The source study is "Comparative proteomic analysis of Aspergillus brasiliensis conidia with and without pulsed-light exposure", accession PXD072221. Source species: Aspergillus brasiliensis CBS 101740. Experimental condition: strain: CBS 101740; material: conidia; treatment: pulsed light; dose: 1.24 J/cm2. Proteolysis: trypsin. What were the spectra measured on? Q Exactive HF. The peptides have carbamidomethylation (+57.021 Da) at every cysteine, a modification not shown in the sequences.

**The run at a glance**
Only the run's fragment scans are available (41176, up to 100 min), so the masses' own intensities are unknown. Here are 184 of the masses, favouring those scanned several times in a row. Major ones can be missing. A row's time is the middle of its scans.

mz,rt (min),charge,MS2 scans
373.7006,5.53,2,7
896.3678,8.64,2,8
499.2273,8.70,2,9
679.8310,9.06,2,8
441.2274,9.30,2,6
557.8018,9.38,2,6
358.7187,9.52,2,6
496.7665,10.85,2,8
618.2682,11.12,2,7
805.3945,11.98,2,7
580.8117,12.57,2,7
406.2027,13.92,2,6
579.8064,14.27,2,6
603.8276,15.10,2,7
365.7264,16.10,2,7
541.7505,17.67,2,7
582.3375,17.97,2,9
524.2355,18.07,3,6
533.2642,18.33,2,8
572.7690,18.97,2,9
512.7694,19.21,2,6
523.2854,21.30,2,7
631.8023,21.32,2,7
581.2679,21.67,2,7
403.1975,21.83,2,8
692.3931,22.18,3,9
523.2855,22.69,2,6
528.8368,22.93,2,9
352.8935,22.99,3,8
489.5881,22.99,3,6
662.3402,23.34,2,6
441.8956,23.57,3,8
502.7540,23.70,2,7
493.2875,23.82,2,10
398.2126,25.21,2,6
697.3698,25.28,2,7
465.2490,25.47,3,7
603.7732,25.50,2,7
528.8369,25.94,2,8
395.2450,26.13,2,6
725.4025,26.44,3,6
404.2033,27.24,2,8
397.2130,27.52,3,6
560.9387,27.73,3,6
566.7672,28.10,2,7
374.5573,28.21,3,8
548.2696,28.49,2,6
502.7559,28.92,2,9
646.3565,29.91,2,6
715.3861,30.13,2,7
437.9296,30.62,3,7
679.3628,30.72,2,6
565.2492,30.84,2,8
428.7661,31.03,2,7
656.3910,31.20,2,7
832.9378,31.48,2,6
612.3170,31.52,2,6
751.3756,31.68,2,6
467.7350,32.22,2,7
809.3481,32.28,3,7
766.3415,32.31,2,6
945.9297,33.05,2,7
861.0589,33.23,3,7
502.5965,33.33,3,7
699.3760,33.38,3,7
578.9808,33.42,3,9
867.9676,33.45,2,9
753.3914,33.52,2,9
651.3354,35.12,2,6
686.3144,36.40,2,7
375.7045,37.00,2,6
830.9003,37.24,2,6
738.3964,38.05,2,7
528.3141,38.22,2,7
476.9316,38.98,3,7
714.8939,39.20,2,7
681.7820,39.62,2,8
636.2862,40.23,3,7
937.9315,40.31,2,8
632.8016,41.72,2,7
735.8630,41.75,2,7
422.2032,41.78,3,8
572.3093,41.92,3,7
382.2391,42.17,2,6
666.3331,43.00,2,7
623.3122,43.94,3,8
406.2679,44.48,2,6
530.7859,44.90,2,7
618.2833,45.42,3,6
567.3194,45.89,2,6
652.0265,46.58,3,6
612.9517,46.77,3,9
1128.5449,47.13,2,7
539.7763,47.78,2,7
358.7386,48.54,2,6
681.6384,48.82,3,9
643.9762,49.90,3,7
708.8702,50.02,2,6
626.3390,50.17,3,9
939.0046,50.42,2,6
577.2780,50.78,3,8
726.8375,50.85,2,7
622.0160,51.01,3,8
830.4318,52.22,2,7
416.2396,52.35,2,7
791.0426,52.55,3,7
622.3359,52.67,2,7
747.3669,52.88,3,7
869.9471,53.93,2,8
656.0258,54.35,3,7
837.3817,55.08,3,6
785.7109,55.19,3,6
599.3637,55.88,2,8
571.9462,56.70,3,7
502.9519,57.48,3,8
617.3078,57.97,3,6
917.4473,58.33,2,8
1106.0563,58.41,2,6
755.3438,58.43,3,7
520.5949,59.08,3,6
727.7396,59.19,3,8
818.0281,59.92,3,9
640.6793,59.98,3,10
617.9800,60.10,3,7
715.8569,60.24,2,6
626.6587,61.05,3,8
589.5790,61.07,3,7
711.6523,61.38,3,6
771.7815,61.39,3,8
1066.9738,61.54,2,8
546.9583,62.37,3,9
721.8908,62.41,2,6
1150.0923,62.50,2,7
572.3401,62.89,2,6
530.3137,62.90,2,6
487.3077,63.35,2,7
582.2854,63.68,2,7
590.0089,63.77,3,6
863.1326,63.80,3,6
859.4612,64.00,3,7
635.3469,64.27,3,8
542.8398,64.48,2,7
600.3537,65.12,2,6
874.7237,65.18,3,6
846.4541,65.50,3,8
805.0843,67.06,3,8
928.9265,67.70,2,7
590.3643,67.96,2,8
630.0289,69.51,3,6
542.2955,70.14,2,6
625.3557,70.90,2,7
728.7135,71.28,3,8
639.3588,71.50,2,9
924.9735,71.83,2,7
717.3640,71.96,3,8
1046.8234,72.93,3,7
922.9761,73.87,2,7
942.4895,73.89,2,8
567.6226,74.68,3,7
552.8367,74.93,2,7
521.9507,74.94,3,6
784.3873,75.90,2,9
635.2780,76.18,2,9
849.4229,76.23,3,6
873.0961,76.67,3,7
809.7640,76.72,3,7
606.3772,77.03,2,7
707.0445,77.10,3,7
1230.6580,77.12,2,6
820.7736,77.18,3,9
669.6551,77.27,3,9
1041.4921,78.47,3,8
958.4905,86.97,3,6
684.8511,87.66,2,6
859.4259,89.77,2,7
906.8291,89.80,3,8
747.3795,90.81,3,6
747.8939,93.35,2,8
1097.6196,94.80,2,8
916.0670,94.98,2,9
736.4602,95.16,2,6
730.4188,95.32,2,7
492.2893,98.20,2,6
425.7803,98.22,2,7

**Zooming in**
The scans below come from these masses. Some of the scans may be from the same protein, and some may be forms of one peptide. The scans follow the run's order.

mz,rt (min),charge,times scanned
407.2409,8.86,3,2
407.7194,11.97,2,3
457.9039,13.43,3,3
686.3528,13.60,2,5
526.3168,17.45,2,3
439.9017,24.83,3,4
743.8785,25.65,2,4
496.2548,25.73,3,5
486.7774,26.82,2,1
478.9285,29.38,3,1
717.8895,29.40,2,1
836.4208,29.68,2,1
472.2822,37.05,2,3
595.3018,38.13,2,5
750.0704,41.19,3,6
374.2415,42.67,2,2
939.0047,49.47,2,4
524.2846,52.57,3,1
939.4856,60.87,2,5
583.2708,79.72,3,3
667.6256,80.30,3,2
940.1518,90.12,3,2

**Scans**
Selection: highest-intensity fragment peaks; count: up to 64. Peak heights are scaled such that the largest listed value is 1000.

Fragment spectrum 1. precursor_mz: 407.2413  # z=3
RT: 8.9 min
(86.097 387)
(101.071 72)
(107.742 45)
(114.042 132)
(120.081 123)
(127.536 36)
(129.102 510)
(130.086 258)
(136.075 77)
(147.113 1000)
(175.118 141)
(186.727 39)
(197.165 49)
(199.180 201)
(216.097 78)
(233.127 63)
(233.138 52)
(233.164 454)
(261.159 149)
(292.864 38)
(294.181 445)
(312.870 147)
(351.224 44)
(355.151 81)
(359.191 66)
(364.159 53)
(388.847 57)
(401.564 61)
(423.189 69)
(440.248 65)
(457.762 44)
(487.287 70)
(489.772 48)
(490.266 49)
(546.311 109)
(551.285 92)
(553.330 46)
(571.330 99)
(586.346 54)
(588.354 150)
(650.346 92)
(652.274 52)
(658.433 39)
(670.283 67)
Likeliest peptide: KLSQLVKM[Oxidation]EK
Confidence: 99%
Not ruled out: none
From: Sphingolipid long chain base-responsive protein PIL1 (ASPBRDRAFT_673367, A0A1L9UMG1)
Peak assignments:
| m/z | ion |
|---|---|
| 86.097 | imm L/I |
| 101.071 | imm Q |
| 129.102 | y1-18 |
| 130.086 | y1-17 |
| 147.113 | y1 |
| 359.191 | y3-64 |
| 401.564 | precursor-17^3 |
| 423.189 | y3 |
| 440.248 | b4-17 |
| 487.287 | y4-64 |
| 489.772 | y8^2 |
| 546.311 | y9^2 |
| 551.285 | y4 |
| 553.330 | b5-17 |
| 650.346 | y5 |

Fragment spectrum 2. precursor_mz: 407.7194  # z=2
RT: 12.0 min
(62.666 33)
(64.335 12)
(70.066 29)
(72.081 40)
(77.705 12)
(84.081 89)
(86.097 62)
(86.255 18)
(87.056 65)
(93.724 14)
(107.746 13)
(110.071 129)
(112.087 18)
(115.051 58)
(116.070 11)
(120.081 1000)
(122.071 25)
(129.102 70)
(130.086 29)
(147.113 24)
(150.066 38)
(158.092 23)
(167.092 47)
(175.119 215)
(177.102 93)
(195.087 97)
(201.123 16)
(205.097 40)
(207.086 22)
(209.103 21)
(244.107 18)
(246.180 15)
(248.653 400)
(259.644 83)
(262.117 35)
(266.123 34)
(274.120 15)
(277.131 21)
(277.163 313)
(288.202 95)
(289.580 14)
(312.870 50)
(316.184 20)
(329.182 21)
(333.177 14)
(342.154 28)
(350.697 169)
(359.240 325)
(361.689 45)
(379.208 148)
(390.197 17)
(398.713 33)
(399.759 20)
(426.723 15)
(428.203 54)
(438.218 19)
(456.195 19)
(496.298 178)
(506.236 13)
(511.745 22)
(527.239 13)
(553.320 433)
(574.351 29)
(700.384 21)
Likeliest peptide: GGFGHALR
Confidence: 99%
Not ruled out: none
From: Sphingolipid long chain base-responsive protein PIL1 (ASPBRDRAFT_673367, A0A1L9UMG1)
Peak assignments:
| m/z | ion |
|---|---|
| 86.097 | imm L/I |
| 87.056 | a2 |
| 110.071 | imm H |
| 112.087 | imm R-17 |
| 115.051 | b2 |
| 120.081 | imm F |
| 158.092 | y1-17 |
| 167.092 | GH-28 internal |
| 175.119 | y1 |
| 177.102 | GF-28 internal |
| 195.087 | GH internal |
| 205.097 | GF internal |
| 209.103 | HA internal |
| 244.107 | b3-18 |
| 248.653 | y4^2 |
| 262.117 | b3 |
| 266.123 | GHA internal |
| 277.163 | y5^2 |
| 288.202 | y2 |
| 342.154 | FGH internal |
| 350.697 | y6^2 |
| 359.240 | y3 |
| 379.208 | y7^2 |
| 398.713 | precursor-18^2 |
| 428.203 | a5 |
| 456.195 | b5 |
| 496.298 | y4 |
| 527.239 | b6 |
| 553.320 | y5 |
| 700.384 | y6 |

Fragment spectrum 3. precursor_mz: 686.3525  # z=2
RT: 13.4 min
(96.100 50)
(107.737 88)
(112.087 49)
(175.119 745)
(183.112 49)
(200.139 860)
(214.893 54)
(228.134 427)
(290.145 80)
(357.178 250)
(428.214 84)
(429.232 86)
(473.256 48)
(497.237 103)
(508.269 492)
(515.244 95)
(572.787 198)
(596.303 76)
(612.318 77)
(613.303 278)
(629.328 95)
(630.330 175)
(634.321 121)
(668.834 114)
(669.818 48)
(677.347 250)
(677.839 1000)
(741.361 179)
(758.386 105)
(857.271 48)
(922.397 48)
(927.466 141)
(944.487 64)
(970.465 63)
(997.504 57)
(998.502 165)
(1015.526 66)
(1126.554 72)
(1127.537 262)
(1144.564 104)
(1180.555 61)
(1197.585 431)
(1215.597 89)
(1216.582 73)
Likeliest peptide: NIEASVQPSRDR
Confidence: 99%
Not ruled out: none
From: Sphingolipid long chain base-responsive protein PIL1 (ASPBRDRAFT_673367, A0A1L9UMG1)
Peak assignments:
| m/z | ion |
|---|---|
| 112.087 | imm R-17 |
| 175.119 | y1 |
| 200.139 | a2 |
| 228.134 | b2 |
| 290.145 | y2 |
| 357.178 | b3 |
| 428.214 | b4 |
| 429.232 | y7^2 |
| 497.237 | b5-18 |
| 508.269 | y9^2 |
| 515.244 | b5 |
| 572.787 | y10^2 |
| 596.303 | b6-18 |
| 612.318 | y5-18 |
| 613.303 | y5-17 |
| 629.328 | y11^2 |
| 630.330 | y5 |
| 677.347 | precursor-18^2 |
| 677.839 | precursor-17^2 |
| 741.361 | y6-17 |
| 758.386 | y6 |
| 927.466 | y8-17 |
| 944.487 | y8 |
| 998.502 | y9-17 |
| 1015.526 | y9 |
| 1126.554 | y10-18 |
| 1127.537 | y10-17 |
| 1144.564 | y10 |
| 1180.555 | b11-17 |
| 1197.585 | b11 |

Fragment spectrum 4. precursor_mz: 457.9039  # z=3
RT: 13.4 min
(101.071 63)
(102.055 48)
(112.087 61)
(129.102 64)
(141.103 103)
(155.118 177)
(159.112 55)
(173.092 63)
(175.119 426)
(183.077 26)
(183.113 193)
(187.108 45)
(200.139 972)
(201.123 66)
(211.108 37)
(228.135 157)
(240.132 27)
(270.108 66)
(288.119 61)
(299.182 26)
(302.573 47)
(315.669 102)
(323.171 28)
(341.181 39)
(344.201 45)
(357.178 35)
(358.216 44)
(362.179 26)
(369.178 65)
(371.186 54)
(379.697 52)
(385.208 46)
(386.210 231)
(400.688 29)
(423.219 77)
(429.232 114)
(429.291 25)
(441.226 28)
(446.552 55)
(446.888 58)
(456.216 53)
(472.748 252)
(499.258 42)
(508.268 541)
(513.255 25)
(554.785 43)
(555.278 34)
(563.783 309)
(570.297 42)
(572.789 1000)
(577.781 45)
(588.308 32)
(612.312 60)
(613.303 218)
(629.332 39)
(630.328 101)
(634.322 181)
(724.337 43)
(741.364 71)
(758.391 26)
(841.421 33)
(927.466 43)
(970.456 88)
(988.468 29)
The same neutral mass as scan 3, at another charge and at about the same time. The peaks in common include scan 3's b3, y1, y5, y6, y7^2, y9^2, y10^2 and y11^2.
Likeliest peptide: NIEASVQPSRDR
Confidence: 99%
Not ruled out: none
From: Sphingolipid long chain base-responsive protein PIL1 (ASPBRDRAFT_673367, A0A1L9UMG1)
Peak assignments:
| m/z | ion |
|---|---|
| 101.071 | imm Q |
| 102.055 | imm E |
| 112.087 | imm R-17 |
| 159.112 | SV-28 internal |
| 175.119 | y1 |
| 187.108 | SV internal |
| 200.139 | a2 |
| 211.108 | b2-17 |
| 228.135 | b2 |
| 270.108 | EAS-18 internal |
| 288.119 | EAS internal |
| 315.669 | y5^2 |
| 357.178 | b3 |
| 371.186 | y6-17^2 |
| 379.697 | y6^2 |
| 429.232 | y7^2 |
| 472.748 | y8^2 |
| 499.258 | y9-18^2 |
| 508.268 | y9^2 |
| 563.783 | y10-18^2 |
| 572.789 | y10^2 |
| 613.303 | y5-17 |
| 629.332 | y11^2 |
| 630.328 | y5 |
| 741.364 | y6-17 |
| 758.391 | y6 |
| 927.466 | y8-17 |

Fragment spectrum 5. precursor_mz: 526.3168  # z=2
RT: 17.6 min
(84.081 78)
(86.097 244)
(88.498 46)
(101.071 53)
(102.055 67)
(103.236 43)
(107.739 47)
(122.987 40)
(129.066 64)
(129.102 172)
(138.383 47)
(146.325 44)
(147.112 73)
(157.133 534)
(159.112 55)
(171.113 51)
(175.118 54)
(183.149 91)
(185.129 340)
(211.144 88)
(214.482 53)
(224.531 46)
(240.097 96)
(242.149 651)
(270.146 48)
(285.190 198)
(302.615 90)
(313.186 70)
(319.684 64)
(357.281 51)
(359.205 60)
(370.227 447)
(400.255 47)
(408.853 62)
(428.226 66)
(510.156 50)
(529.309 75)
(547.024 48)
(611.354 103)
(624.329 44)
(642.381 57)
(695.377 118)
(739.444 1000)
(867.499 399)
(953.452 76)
Likeliest peptide: ALGAPIERPK
Confidence: 99%
Not ruled out: none
From: Citrate synthase (ASPBRDRAFT_45597, A0A1L9UC89)
Peak assignments:
| m/z | ion |
|---|---|
| 84.081 | imm K-17 |
| 86.097 | imm L/I |
| 101.071 | GA-28 internal |
| 102.055 | imm E |
| 129.066 | GA internal |
| 129.102 | y1-18 |
| 147.112 | y1 |
| 157.133 | a2 |
| 171.113 | LG internal |
| 183.149 | PI-28 internal |
| 185.129 | b2 |
| 211.144 | PI internal |
| 242.149 | b3 |
| 285.190 | a4 |
| 313.186 | b4 |
| 370.227 | y6^2 |
| 529.309 | y4 |
| 642.381 | y5 |
| 739.444 | y6 |
| 867.499 | y8 |

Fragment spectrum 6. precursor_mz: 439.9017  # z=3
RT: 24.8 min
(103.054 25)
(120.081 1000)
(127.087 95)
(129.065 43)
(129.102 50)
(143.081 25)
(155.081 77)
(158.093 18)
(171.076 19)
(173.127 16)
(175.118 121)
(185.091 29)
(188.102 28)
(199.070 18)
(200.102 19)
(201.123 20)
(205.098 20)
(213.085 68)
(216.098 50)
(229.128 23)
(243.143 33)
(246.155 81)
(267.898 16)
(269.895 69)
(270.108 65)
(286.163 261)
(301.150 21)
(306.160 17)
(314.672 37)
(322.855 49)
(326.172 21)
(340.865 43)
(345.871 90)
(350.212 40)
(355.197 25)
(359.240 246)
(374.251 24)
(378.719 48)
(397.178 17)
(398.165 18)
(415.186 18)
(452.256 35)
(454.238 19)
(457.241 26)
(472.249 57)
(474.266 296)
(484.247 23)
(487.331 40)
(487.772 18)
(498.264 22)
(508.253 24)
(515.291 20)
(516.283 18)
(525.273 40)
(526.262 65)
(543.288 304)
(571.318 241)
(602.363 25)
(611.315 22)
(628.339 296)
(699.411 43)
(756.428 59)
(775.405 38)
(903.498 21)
Likeliest peptide: KNTAGAFGPDLAR
Confidence: 90%
Not ruled out: none
From: Sphingolipid long chain base-responsive protein PIL1 (ASPBRDRAFT_673367, A0A1L9UMG1)
Peak assignments:
| m/z | ion |
|---|---|
| 120.081 | imm F |
| 127.087 | GP-28 internal |
| 129.065 | AG internal |
| 155.081 | GP internal |
| 158.093 | y1-17 |
| 175.118 | y1 |
| 185.091 | PD-28 internal |
| 188.102 | NT-28 internal |
| 200.102 | AGA internal |
| 205.098 | FG internal |
| 213.085 | PD internal |
| 216.098 | NT internal |
| 229.128 | y2-17 |
| 243.143 | b2 |
| 246.155 | y2 |
| 270.108 | GPD internal |
| 286.163 | y5^2 |
| 301.150 | TAGA internal |
| 306.160 | y6-17^2 |
| 314.672 | y6^2 |
| 326.172 | PDL internal |
| 359.240 | y3 |
| 454.238 | b5-18 |
| 457.241 | y4-17 |
| 472.249 | b5 |
| 474.266 | y4 |
| 515.291 | a6 |
| 525.273 | b6-18 |
| 526.262 | b6-17 |
| 543.288 | b6 |
| 571.318 | y5 |
| 611.315 | y6-17 |
| 628.339 | y6 |
| 775.405 | y7 |

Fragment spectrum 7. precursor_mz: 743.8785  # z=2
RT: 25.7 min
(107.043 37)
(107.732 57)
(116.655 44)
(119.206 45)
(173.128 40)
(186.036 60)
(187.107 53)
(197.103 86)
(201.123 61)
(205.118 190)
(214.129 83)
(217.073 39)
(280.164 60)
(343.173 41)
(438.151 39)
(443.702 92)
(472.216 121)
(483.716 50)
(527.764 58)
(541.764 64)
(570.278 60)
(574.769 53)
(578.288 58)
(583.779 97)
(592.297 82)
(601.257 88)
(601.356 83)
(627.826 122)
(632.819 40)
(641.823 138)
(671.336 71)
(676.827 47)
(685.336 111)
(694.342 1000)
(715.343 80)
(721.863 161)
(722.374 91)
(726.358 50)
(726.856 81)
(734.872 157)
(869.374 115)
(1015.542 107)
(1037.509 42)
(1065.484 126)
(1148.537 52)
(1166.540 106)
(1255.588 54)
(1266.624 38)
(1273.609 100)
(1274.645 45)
Likeliest peptide: GREEEREPVTVSV
Confidence: 99%
Not ruled out: none
From: Sphingolipid long chain base-responsive protein PIL1 (ASPBRDRAFT_673367, A0A1L9UMG1)
Peak assignments:
| m/z | ion |
|---|---|
| 173.128 | VT-28 internal |
| 187.107 | y2-18 |
| 197.103 | b2-17 |
| 201.123 | VT internal |
| 205.118 | y2 |
| 214.129 | b2 |
| 343.173 | b3 |
| 443.702 | b7^2 |
| 472.216 | b4 |
| 483.716 | b8-17^2 |
| 541.764 | b9^2 |
| 583.779 | b10-17^2 |
| 601.257 | b5 |
| 601.356 | y6 |
| 632.819 | b11-18^2 |
| 641.823 | b11^2 |
| 676.827 | b12-17^2 |
| 685.336 | b12^2 |
| 734.872 | precursor-18^2 |
| 869.374 | b7-17 |
| 1015.542 | y9 |
| 1065.484 | b9-17 |
| 1166.540 | b10-17 |
| 1273.609 | y11 |

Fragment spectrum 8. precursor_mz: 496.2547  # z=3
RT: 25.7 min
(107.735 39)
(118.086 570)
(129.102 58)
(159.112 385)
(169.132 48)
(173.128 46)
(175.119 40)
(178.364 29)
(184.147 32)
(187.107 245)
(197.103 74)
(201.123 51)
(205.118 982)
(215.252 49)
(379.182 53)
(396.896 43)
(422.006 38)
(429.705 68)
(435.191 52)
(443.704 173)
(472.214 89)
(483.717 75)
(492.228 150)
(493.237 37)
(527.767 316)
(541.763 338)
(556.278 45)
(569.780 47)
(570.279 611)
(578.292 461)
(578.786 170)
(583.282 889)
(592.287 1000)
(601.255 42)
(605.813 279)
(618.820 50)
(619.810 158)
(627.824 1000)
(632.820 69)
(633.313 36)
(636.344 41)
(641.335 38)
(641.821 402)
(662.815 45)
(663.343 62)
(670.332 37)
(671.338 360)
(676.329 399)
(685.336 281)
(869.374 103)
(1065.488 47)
Same neutral mass as scan 7, at another charge and at about the same time. The peaks in common include scan 7's b4, b5, b7^2, b9^2, b11^2, b12^2 and y2.
Likeliest peptide: GREEEREPVTVSV
Confidence: 99%
Not ruled out: none
From: Sphingolipid long chain base-responsive protein PIL1 (ASPBRDRAFT_673367, A0A1L9UMG1)
Peak assignments:
| m/z | ion |
|---|---|
| 118.086 | y1 |
| 173.128 | VT-28 internal |
| 187.107 | y2-18 |
| 197.103 | b2-17 |
| 201.123 | VT internal |
| 205.118 | y2 |
| 379.182 | b6^2 |
| 435.191 | b7-17^2 |
| 443.704 | b7^2 |
| 472.214 | b4 |
| 483.717 | b8-17^2 |
| 492.228 | b8^2 |
| 541.763 | b9^2 |
| 583.282 | b10-18^2 |
| 592.287 | b10^2 |
| 601.255 | b5 |
| 632.820 | b11-18^2 |
| 633.313 | b11-17^2 |
| 641.821 | b11^2 |
| 676.329 | b12-18^2 |
| 685.336 | b12^2 |
| 869.374 | b7-17 |
| 1065.488 | b9-17 |

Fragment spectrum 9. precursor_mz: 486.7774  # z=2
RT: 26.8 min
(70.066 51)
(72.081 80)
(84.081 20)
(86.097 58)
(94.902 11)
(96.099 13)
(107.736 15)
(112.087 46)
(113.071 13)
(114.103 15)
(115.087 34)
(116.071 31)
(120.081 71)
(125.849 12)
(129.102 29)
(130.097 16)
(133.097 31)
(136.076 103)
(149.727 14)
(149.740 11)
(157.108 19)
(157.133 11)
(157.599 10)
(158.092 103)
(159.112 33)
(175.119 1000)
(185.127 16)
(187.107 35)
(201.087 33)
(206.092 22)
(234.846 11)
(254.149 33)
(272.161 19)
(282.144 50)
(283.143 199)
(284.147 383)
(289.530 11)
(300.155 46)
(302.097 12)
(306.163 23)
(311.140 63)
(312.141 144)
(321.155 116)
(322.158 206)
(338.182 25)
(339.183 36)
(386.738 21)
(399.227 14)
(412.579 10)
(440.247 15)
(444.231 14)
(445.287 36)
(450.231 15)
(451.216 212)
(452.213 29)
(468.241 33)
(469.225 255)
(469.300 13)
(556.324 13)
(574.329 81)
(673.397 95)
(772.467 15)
Likeliest peptide: [Acetyl]-ASVVEAAKR
Confidence: 99%
Not ruled out: none
From: Ribose-5-phosphate isomerase (ASPBRDRAFT_36695, A0A1L9V0L3)
Peak assignments:
| m/z | ion |
|---|---|
| 72.081 | imm V |
| 84.081 | imm K-17 |
| 112.087 | imm R-17 |
| 157.108 | y1-18 |
| 158.092 | y1-17 |
| 175.119 | y1 |
| 201.087 | b2 |
| 272.161 | a3 |
| 282.144 | b3-18 |
| 300.155 | b3 |
| 386.738 | y7^2 |
| 399.227 | b4 |
| 445.287 | y4 |
| 556.324 | y5-18 |
| 574.329 | y5 |
| 673.397 | y6 |
| 772.467 | y7 |

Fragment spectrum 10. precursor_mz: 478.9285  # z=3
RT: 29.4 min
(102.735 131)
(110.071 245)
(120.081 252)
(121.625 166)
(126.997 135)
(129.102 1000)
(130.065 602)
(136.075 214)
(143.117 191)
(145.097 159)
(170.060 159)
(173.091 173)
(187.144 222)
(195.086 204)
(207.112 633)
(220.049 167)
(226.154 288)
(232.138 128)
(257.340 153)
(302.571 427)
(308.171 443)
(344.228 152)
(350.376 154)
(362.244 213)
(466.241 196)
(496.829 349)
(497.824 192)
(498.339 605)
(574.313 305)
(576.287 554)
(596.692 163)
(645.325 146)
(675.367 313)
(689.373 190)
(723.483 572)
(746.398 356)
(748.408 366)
Likeliest peptide: HGIPGGGIATGAEGIK
Confidence: 90%
Not ruled out: none
From: Peptide hydrolase (ASPBRDRAFT_33045, A0A1L9U9T4)
Peak assignments:
| m/z | ion |
|---|---|
| 110.071 | imm H |
| 129.102 | y1-18 |
| 195.086 | b2 |
| 308.171 | b3 |
| 574.313 | y6 |
| 576.287 | b7 |
| 675.367 | y7 |
| 689.373 | b8 |
| 746.398 | y8 |

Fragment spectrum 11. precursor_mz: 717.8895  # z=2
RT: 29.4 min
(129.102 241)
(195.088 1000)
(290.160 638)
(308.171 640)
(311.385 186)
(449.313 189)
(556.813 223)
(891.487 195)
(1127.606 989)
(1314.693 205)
Likeliest peptide: HGIPGGGIATGAEGIK
Confidence: 60%
Not ruled out: none
From: Peptide hydrolase (ASPBRDRAFT_33045, A0A1L9U9T4), if the peptide is right
Peak assignments:
| m/z | ion |
|---|---|
| 129.102 | y1-18 |
| 195.088 | b2 |
| 290.160 | b3-18 |
| 308.171 | b3 |
| 1127.606 | y13 |

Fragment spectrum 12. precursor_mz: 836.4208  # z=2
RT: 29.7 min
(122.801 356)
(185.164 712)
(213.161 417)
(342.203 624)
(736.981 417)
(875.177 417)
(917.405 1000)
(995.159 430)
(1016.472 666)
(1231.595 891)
Likeliest peptide: LVEVSQVDANGQEQR
Confidence: 90%
Not ruled out: none
From: EF-hand domain-containing protein (ASPBRDRAFT_167786, A0A1L9V2R1)
Peak assignments:
| m/z | ion |
|---|---|
| 185.164 | a2 |
| 213.161 | b2 |
| 342.203 | b3 |
| 917.405 | y8 |
| 1016.472 | y9 |

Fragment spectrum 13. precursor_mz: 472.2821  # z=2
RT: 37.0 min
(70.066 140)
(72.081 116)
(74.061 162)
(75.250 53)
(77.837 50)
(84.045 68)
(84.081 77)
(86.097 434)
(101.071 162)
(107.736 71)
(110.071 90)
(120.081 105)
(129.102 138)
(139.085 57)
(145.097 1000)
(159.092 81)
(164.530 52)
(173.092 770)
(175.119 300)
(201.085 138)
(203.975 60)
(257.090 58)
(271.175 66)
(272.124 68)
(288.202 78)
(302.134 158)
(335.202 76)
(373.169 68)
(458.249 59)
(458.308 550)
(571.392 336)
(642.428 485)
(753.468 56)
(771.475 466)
Likeliest peptide: TAEAIGIIR
Confidence: 99%
Not ruled out: none
From: Hypervirulence associated protein TUDOR domain-containing protein (ASPBRDRAFT_391020, A0A1L9UWG1)
Peak assignments:
| m/z | ion |
|---|---|
| 74.061 | a1 |
| 84.045 | imm E-18 |
| 86.097 | imm L/I |
| 145.097 | a2 |
| 173.092 | b2 |
| 175.119 | y1 |
| 201.085 | AE internal |
| 271.175 | y2-17 |
| 272.124 | AEA internal |
| 288.202 | y2 |
| 302.134 | b3 |
| 373.169 | b4 |
| 458.308 | y4 |
| 571.392 | y5 |
| 642.428 | y6 |
| 771.475 | y7 |

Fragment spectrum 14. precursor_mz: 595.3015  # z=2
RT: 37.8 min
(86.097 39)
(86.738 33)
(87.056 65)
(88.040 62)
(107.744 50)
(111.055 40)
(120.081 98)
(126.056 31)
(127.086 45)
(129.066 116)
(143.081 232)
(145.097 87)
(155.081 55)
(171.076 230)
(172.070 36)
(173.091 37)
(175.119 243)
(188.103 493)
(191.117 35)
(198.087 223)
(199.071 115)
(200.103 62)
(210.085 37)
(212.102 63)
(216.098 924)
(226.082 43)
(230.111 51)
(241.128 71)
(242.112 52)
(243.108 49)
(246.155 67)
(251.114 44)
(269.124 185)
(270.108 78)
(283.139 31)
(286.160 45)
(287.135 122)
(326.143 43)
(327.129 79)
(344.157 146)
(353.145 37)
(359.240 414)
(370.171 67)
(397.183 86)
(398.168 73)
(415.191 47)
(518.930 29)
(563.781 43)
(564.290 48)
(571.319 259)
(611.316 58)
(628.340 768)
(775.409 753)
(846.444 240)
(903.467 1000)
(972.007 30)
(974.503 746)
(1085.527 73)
Compared with scan 6, this peptide measures about 128.09 Da lighter. Recurring here: scan 6's y1, y2, y3, y5, y6 and y7. Moved by the same mass: scan 6's b5 to 344.157 (b4 here), b6 to 415.191 (b5 here).
Likeliest peptide: NTAGAFGPDLAR
Confidence: 99%
Not ruled out: none
From: Sphingolipid long chain base-responsive protein PIL1 (ASPBRDRAFT_673367, A0A1L9UMG1)
Peak assignments:
| m/z | ion |
|---|---|
| 86.097 | imm L/I |
| 87.056 | a1 |
| 88.040 | imm D |
| 120.081 | imm F |
| 127.086 | GP-28 internal |
| 129.066 | AG internal |
| 145.097 | TA-28 internal |
| 155.081 | GP internal |
| 173.091 | TA internal |
| 175.119 | y1 |
| 188.103 | a2 |
| 198.087 | b2-18 |
| 199.071 | b2-17 |
| 200.103 | AGA internal |
| 212.102 | TAG-18 internal |
| 216.098 | b2 |
| 230.111 | TAG internal |
| 246.155 | y2 |
| 269.124 | b3-18 |
| 270.108 | b3-17 |
| 287.135 | b3 |
| 326.143 | b4-18 |
| 327.129 | b4-17 |
| 344.157 | b4 |
| 359.240 | y3 |
| 397.183 | b5-18 |
| 398.168 | b5-17 |
| 415.191 | b5 |
| 571.319 | y5 |
| 611.316 | y6-17 |
| 628.340 | y6 |
| 775.409 | y7 |
| 846.444 | y8 |
| 903.467 | y9 |
| 974.503 | y10 |

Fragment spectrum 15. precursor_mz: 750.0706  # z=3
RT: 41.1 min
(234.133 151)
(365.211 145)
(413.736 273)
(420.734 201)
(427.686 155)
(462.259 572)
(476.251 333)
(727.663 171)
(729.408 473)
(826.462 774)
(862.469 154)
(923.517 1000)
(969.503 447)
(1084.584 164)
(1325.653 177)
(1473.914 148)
Likeliest peptide: QSRLPTASQIENPPPPLSSTK
Confidence: 60%
Not ruled out: none
From: Sphingolipid long chain base-responsive protein PIL1 (ASPBRDRAFT_673367, A0A1L9UMG1), if the peptide is right
Peak assignments:
| m/z | ion |
|---|---|
| 365.211 | y7^2 |
| 413.736 | y8^2 |
| 462.259 | y9^2 |
| 476.251 | b9-18^2 |
| 729.408 | y7 |
| 826.462 | y8 |
| 923.517 | y9 |
| 969.503 | b9 |
| 1325.653 | b12 |

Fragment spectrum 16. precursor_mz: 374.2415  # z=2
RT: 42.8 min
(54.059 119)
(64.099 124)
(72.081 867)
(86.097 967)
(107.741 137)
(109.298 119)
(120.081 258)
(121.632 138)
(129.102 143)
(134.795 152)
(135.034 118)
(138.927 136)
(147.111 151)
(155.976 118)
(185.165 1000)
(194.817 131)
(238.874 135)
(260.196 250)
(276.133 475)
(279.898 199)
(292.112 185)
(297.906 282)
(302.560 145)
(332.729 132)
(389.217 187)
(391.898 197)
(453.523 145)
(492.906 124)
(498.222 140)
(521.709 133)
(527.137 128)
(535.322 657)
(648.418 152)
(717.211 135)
Likeliest peptide: none found

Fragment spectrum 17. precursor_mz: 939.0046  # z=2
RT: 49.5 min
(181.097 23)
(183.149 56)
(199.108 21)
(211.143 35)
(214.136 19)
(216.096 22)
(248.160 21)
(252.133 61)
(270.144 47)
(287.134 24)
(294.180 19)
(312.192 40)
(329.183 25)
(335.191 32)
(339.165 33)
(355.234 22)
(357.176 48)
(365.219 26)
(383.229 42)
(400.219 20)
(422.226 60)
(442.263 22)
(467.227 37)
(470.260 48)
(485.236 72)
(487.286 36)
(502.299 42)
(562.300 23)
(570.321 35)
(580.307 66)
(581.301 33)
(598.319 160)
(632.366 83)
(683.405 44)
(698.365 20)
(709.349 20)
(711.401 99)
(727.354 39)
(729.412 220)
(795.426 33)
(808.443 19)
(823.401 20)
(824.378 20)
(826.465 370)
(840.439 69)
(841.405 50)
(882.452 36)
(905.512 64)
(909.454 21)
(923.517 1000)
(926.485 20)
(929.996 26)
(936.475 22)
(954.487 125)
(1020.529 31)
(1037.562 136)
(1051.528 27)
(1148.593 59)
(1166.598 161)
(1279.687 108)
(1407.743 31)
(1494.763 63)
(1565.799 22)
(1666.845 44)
Likeliest peptide: LPTASQIENPPPPLSSTK
Confidence: 99%
Not ruled out: none
From: Sphingolipid long chain base-responsive protein PIL1 (ASPBRDRAFT_673367, A0A1L9UMG1)
Peak assignments:
| m/z | ion |
|---|---|
| 181.097 | PT-18 internal |
| 183.149 | a2 |
| 199.108 | PT internal |
| 211.143 | b2 |
| 216.096 | SQ internal |
| 248.160 | y2 |
| 252.133 | PTA-18 internal |
| 270.144 | PTA internal |
| 287.134 | ASQ internal |
| 294.180 | b3-18 |
| 312.192 | b3 |
| 329.183 | SQI internal |
| 335.191 | y3 |
| 339.165 | IEN-18 internal |
| 355.234 | a4 |
| 357.176 | IEN internal |
| 365.219 | b4-18 |
| 383.229 | b4 |
| 400.219 | ASQI internal |
| 422.226 | y4 |
| 442.263 | a5 |
| 470.260 | b5 |
| 485.236 | QIEN internal |
| 502.299 | PPPPL internal |
| 570.321 | a6 |
| 580.307 | b6-18 |
| 598.319 | b6 |
| 632.366 | y6 |
| 683.405 | a7 |
| 711.401 | b7 |
| 729.412 | y7 |
| 808.443 | y8-18 |
| 826.465 | y8 |
| 840.439 | b8 |
| 882.452 | y17^2 |
| 905.512 | y9-18 |
| 923.517 | y9 |
| 929.996 | precursor-18^2 |
| 936.475 | b9-18 |
| 954.487 | b9 |
| 1020.529 | y10-17 |
| 1037.562 | y10 |
| 1051.528 | b10 |
| 1148.593 | b11 |
| 1166.598 | y11 |
| 1279.687 | y12 |
| 1407.743 | y13 |
| 1494.763 | y14 |
| 1565.799 | y15 |
| 1666.845 | y16 |

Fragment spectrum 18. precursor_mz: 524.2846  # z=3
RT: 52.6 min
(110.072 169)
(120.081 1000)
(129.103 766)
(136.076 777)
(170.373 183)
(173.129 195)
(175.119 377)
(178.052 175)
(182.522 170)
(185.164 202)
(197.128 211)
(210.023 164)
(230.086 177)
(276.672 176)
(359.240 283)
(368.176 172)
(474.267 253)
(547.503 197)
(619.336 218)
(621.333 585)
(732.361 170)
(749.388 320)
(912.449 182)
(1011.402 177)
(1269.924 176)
Likeliest peptide: LKAAFQYQFDALR
Confidence: 99%
Not ruled out: none
From: Sphingolipid long chain base-responsive protein PIL1 (ASPBRDRAFT_673367, A0A1L9UMG1)
Peak assignments:
| m/z | ion |
|---|---|
| 120.081 | imm F |
| 136.076 | imm Y |
| 175.119 | y1 |
| 359.240 | y3 |
| 474.267 | y4 |
| 621.333 | y5 |
| 732.361 | y6-17 |
| 749.388 | y6 |
| 912.449 | y7 |

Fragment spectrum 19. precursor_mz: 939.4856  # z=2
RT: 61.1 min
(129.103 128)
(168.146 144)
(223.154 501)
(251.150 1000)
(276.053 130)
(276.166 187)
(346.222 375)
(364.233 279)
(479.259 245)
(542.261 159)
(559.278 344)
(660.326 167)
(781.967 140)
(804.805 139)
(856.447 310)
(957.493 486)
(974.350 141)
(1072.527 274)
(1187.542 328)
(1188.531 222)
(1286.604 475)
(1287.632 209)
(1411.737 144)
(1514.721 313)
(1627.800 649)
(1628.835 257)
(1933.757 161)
Likeliest peptide: HLLDLVDDTPVTPGETR
Confidence: 99%
Not ruled out: none
From: Sphingolipid long chain base-responsive protein PIL1 (ASPBRDRAFT_673367, A0A1L9UMG1)
Peak assignments:
| m/z | ion |
|---|---|
| 223.154 | a2 |
| 251.150 | b2 |
| 276.166 | y2 |
| 346.222 | b3-18 |
| 364.233 | b3 |
| 479.259 | b4 |
| 542.261 | y5-17 |
| 559.278 | y5 |
| 660.326 | y6 |
| 856.447 | y8 |
| 957.493 | y9 |
| 1072.527 | y10 |
| 1187.542 | y11 |
| 1286.604 | y12 |
| 1514.721 | y14 |
| 1627.800 | y15 |

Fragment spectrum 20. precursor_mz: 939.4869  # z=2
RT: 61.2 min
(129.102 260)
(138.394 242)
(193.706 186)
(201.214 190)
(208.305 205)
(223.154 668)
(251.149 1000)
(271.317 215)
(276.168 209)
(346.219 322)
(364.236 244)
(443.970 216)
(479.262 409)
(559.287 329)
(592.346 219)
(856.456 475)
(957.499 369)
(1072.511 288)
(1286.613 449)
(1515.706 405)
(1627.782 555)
The same precursor as scan 19 and at about the same time. Shared peaks include scan 19's b3, b4, y2, y5, y8, y9, y10 and y12.
Likeliest peptide: HLLDLVDDTPVTPGETR
Confidence: 99%
Not ruled out: none
From: Sphingolipid long chain base-responsive protein PIL1 (ASPBRDRAFT_673367, A0A1L9UMG1)
Peak assignments:
| m/z | ion |
|---|---|
| 223.154 | a2 |
| 251.149 | b2 |
| 276.168 | y2 |
| 346.219 | b3-18 |
| 364.236 | b3 |
| 479.262 | b4 |
| 559.287 | y5 |
| 592.346 | b5 |
| 856.456 | y8 |
| 957.499 | y9 |
| 1072.511 | y10 |
| 1286.613 | y12 |

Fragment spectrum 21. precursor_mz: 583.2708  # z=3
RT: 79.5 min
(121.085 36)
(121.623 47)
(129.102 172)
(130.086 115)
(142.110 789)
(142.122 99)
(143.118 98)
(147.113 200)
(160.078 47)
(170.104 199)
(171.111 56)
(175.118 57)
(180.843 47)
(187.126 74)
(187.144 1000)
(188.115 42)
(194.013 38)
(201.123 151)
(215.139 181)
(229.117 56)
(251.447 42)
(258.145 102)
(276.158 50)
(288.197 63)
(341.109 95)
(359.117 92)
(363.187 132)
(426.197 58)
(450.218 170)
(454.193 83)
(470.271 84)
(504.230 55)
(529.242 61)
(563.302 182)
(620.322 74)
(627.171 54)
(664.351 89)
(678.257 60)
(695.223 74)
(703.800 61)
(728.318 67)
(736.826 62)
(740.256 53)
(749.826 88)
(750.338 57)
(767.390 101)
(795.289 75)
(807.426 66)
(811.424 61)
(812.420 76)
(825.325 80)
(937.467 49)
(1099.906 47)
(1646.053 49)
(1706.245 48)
Likeliest peptide: IDAYEGKSRM[Oxidation]MSSEK
Confidence: 50%
Not ruled out: IDAYEGKSRMM[Oxidation]SSEK (prob. 40%)
The fragments leave the site open.
From: BTB domain-containing protein (ASPBRDRAFT_71135, A0A1L9V1M1)
Peak assignments (first sequence):
| m/z | ion |
|---|---|
| 129.102 | y1-18 |
| 130.086 | y1-17 |
| 147.113 | y1 |
| 201.123 | a2 |
| 229.117 | b2 |
| 258.145 | y2-18 |
| 276.158 | y2 |
| 363.187 | y3 |
| 450.218 | y4 |
| 728.318 | b13-17^2 |
| 736.826 | b13^2 |

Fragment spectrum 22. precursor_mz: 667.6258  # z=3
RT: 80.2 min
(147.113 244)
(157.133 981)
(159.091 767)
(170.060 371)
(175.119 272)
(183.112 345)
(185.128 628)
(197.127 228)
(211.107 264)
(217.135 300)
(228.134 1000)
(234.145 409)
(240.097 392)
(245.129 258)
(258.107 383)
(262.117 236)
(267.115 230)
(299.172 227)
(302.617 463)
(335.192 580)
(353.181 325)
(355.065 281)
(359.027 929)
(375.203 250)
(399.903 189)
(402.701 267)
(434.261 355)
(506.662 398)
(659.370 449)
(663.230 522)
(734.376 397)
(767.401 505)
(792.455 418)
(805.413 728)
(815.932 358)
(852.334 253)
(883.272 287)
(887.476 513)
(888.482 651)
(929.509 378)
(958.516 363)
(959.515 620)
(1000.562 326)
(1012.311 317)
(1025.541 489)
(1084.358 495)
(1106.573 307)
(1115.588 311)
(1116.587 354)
Likeliest peptide: AIIQDCEEALANWVTSK with an iron(III) ion in place of three protons (+52.911 Da); the site is not settled
Confidence: 90%
Not ruled out: none
From: Sphingolipid long chain base-responsive protein PIL1 (ASPBRDRAFT_673367, A0A1L9UMG1)
Peak assignments:
| m/z | ion |
|---|---|
| 147.113 | y1 |
| 157.133 | a2 |
| 159.091 | y3-18^2 |
| 185.128 | b2 |
| 234.145 | y2 |
| 299.172 | LAN internal |
| 335.192 | y3 |
| 434.261 | y4 |
| 734.376 | y6 |
| 805.413 | y7 |
| 852.334 | y14^2 |
| 883.272 | b7 |
| 1012.311 | b8 |

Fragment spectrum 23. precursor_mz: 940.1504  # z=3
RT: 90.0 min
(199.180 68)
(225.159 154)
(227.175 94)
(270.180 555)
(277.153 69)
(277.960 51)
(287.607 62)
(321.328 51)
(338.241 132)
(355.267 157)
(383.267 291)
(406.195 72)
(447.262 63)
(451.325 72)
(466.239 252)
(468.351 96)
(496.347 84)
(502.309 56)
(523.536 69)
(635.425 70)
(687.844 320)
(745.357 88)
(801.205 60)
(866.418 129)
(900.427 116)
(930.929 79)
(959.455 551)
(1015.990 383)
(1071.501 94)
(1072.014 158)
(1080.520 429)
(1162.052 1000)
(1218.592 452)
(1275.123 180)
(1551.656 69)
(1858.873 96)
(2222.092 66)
Likeliest peptide: LGVLLYEIGELEDLFVDRYDQYR
Confidence: 99%
Not ruled out: none
From: Sphingolipid long chain base-responsive protein PIL1 (ASPBRDRAFT_673367, A0A1L9UMG1)
Peak assignments:
| m/z | ion |
|---|---|
| 199.180 | LL-28 internal |
| 227.175 | LL internal |
| 270.180 | b3 |
| 277.153 | LY internal |
| 355.267 | a4 |
| 383.267 | b4 |
| 406.195 | LYE internal |
| 466.239 | y3 |
| 468.351 | a5 |
| 496.347 | b5 |
| 687.844 | y10^2 |
| 745.357 | y11^2 |
| 866.418 | y13^2 |
| 900.427 | y6 |
| 930.929 | y14^2 |
| 959.455 | y15^2 |
| 1015.990 | y16^2 |
| 1071.501 | y17-18^2 |
| 1072.014 | y17-17^2 |
| 1080.520 | y17^2 |
| 1162.052 | y18^2 |
| 1218.592 | y19^2 |
| 1275.123 | y20^2 |

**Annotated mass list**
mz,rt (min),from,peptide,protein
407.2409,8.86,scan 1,KLSQLVKM[Oxidation]EK,Sphingolipid long chain base-responsive protein PIL1 (A0A1L9UMG1)
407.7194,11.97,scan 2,GGFGHALR,Sphingolipid long chain base-responsive protein PIL1 (A0A1L9UMG1)
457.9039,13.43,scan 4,NIEASVQPSRDR,Sphingolipid long chain base-responsive protein PIL1 (A0A1L9UMG1)
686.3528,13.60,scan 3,NIEASVQPSRDR,Sphingolipid long chain base-responsive protein PIL1 (A0A1L9UMG1)
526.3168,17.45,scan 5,ALGAPIERPK,Citrate synthase (A0A1L9UC89)
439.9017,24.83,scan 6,KNTAGAFGPDLAR,Sphingolipid long chain base-responsive protein PIL1 (A0A1L9UMG1)
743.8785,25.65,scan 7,GREEEREPVTVSV,Sphingolipid long chain base-responsive protein PIL1 (A0A1L9UMG1)
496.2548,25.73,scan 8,GREEEREPVTVSV,Sphingolipid long chain base-responsive protein PIL1 (A0A1L9UMG1)
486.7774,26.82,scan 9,[Acetyl]-ASVVEAAKR,Ribose-5-phosphate isomerase (A0A1L9V0L3)
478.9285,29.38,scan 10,HGIPGGGIATGAEGIK,Peptide hydrolase (A0A1L9U9T4)
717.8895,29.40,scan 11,HGIPGGGIATGAEGIK (uncertain),"Peptide hydrolase (A0A1L9U9T4), if the peptide is right"
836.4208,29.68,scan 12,LVEVSQVDANGQEQR,EF-hand domain-containing protein (A0A1L9V2R1)
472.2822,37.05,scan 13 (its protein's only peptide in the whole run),TAEAIGIIR,Hypervirulence associated protein TUDOR domain-containing protein (A0A1L9UWG1) (rests on one peptide)
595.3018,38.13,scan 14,NTAGAFGPDLAR,Sphingolipid long chain base-responsive protein PIL1 (A0A1L9UMG1)
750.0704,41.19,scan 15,QSRLPTASQIENPPPPLSSTK (uncertain),"Sphingolipid long chain base-responsive protein PIL1 (A0A1L9UMG1), if the peptide is right"
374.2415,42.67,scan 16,not assigned,-
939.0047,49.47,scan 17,LPTASQIENPPPPLSSTK,Sphingolipid long chain base-responsive protein PIL1 (A0A1L9UMG1)
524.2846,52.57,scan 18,LKAAFQYQFDALR,Sphingolipid long chain base-responsive protein PIL1 (A0A1L9UMG1)
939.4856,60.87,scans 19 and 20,HLLDLVDDTPVTPGETR,Sphingolipid long chain base-responsive protein PIL1 (A0A1L9UMG1)
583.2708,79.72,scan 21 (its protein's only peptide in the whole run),IDAYEGKSRM[Oxidation]MSSEK (site uncertain),BTB domain-containing protein (A0A1L9V1M1) (rests on one peptide)
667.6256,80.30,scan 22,"AIIQDCEEALANWVTSK plus an iron(III) ion in place of three protons (+52.911 Da), site not determined",Sphingolipid long chain base-responsive protein PIL1 (A0A1L9UMG1)
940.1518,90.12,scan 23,LGVLLYEIGELEDLFVDRYDQYR,Sphingolipid long chain base-responsive protein PIL1 (A0A1L9UMG1)

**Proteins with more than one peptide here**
- Scans 1, 2, 3, 4, 6, 7, 8, 14, 17, 18, 19, 20, 22 and 23: 11 peptides of Sphingolipid long chain base-responsive protein PIL1 (ASPBRDRAFT_673367, A0A1L9UMG1). These scans cover residues 12-29, 37-67, 105-127, 135-146, 196-208, 223-239, 250-266 and 337-349 of its 349 residues. Scan 15 may belong here too.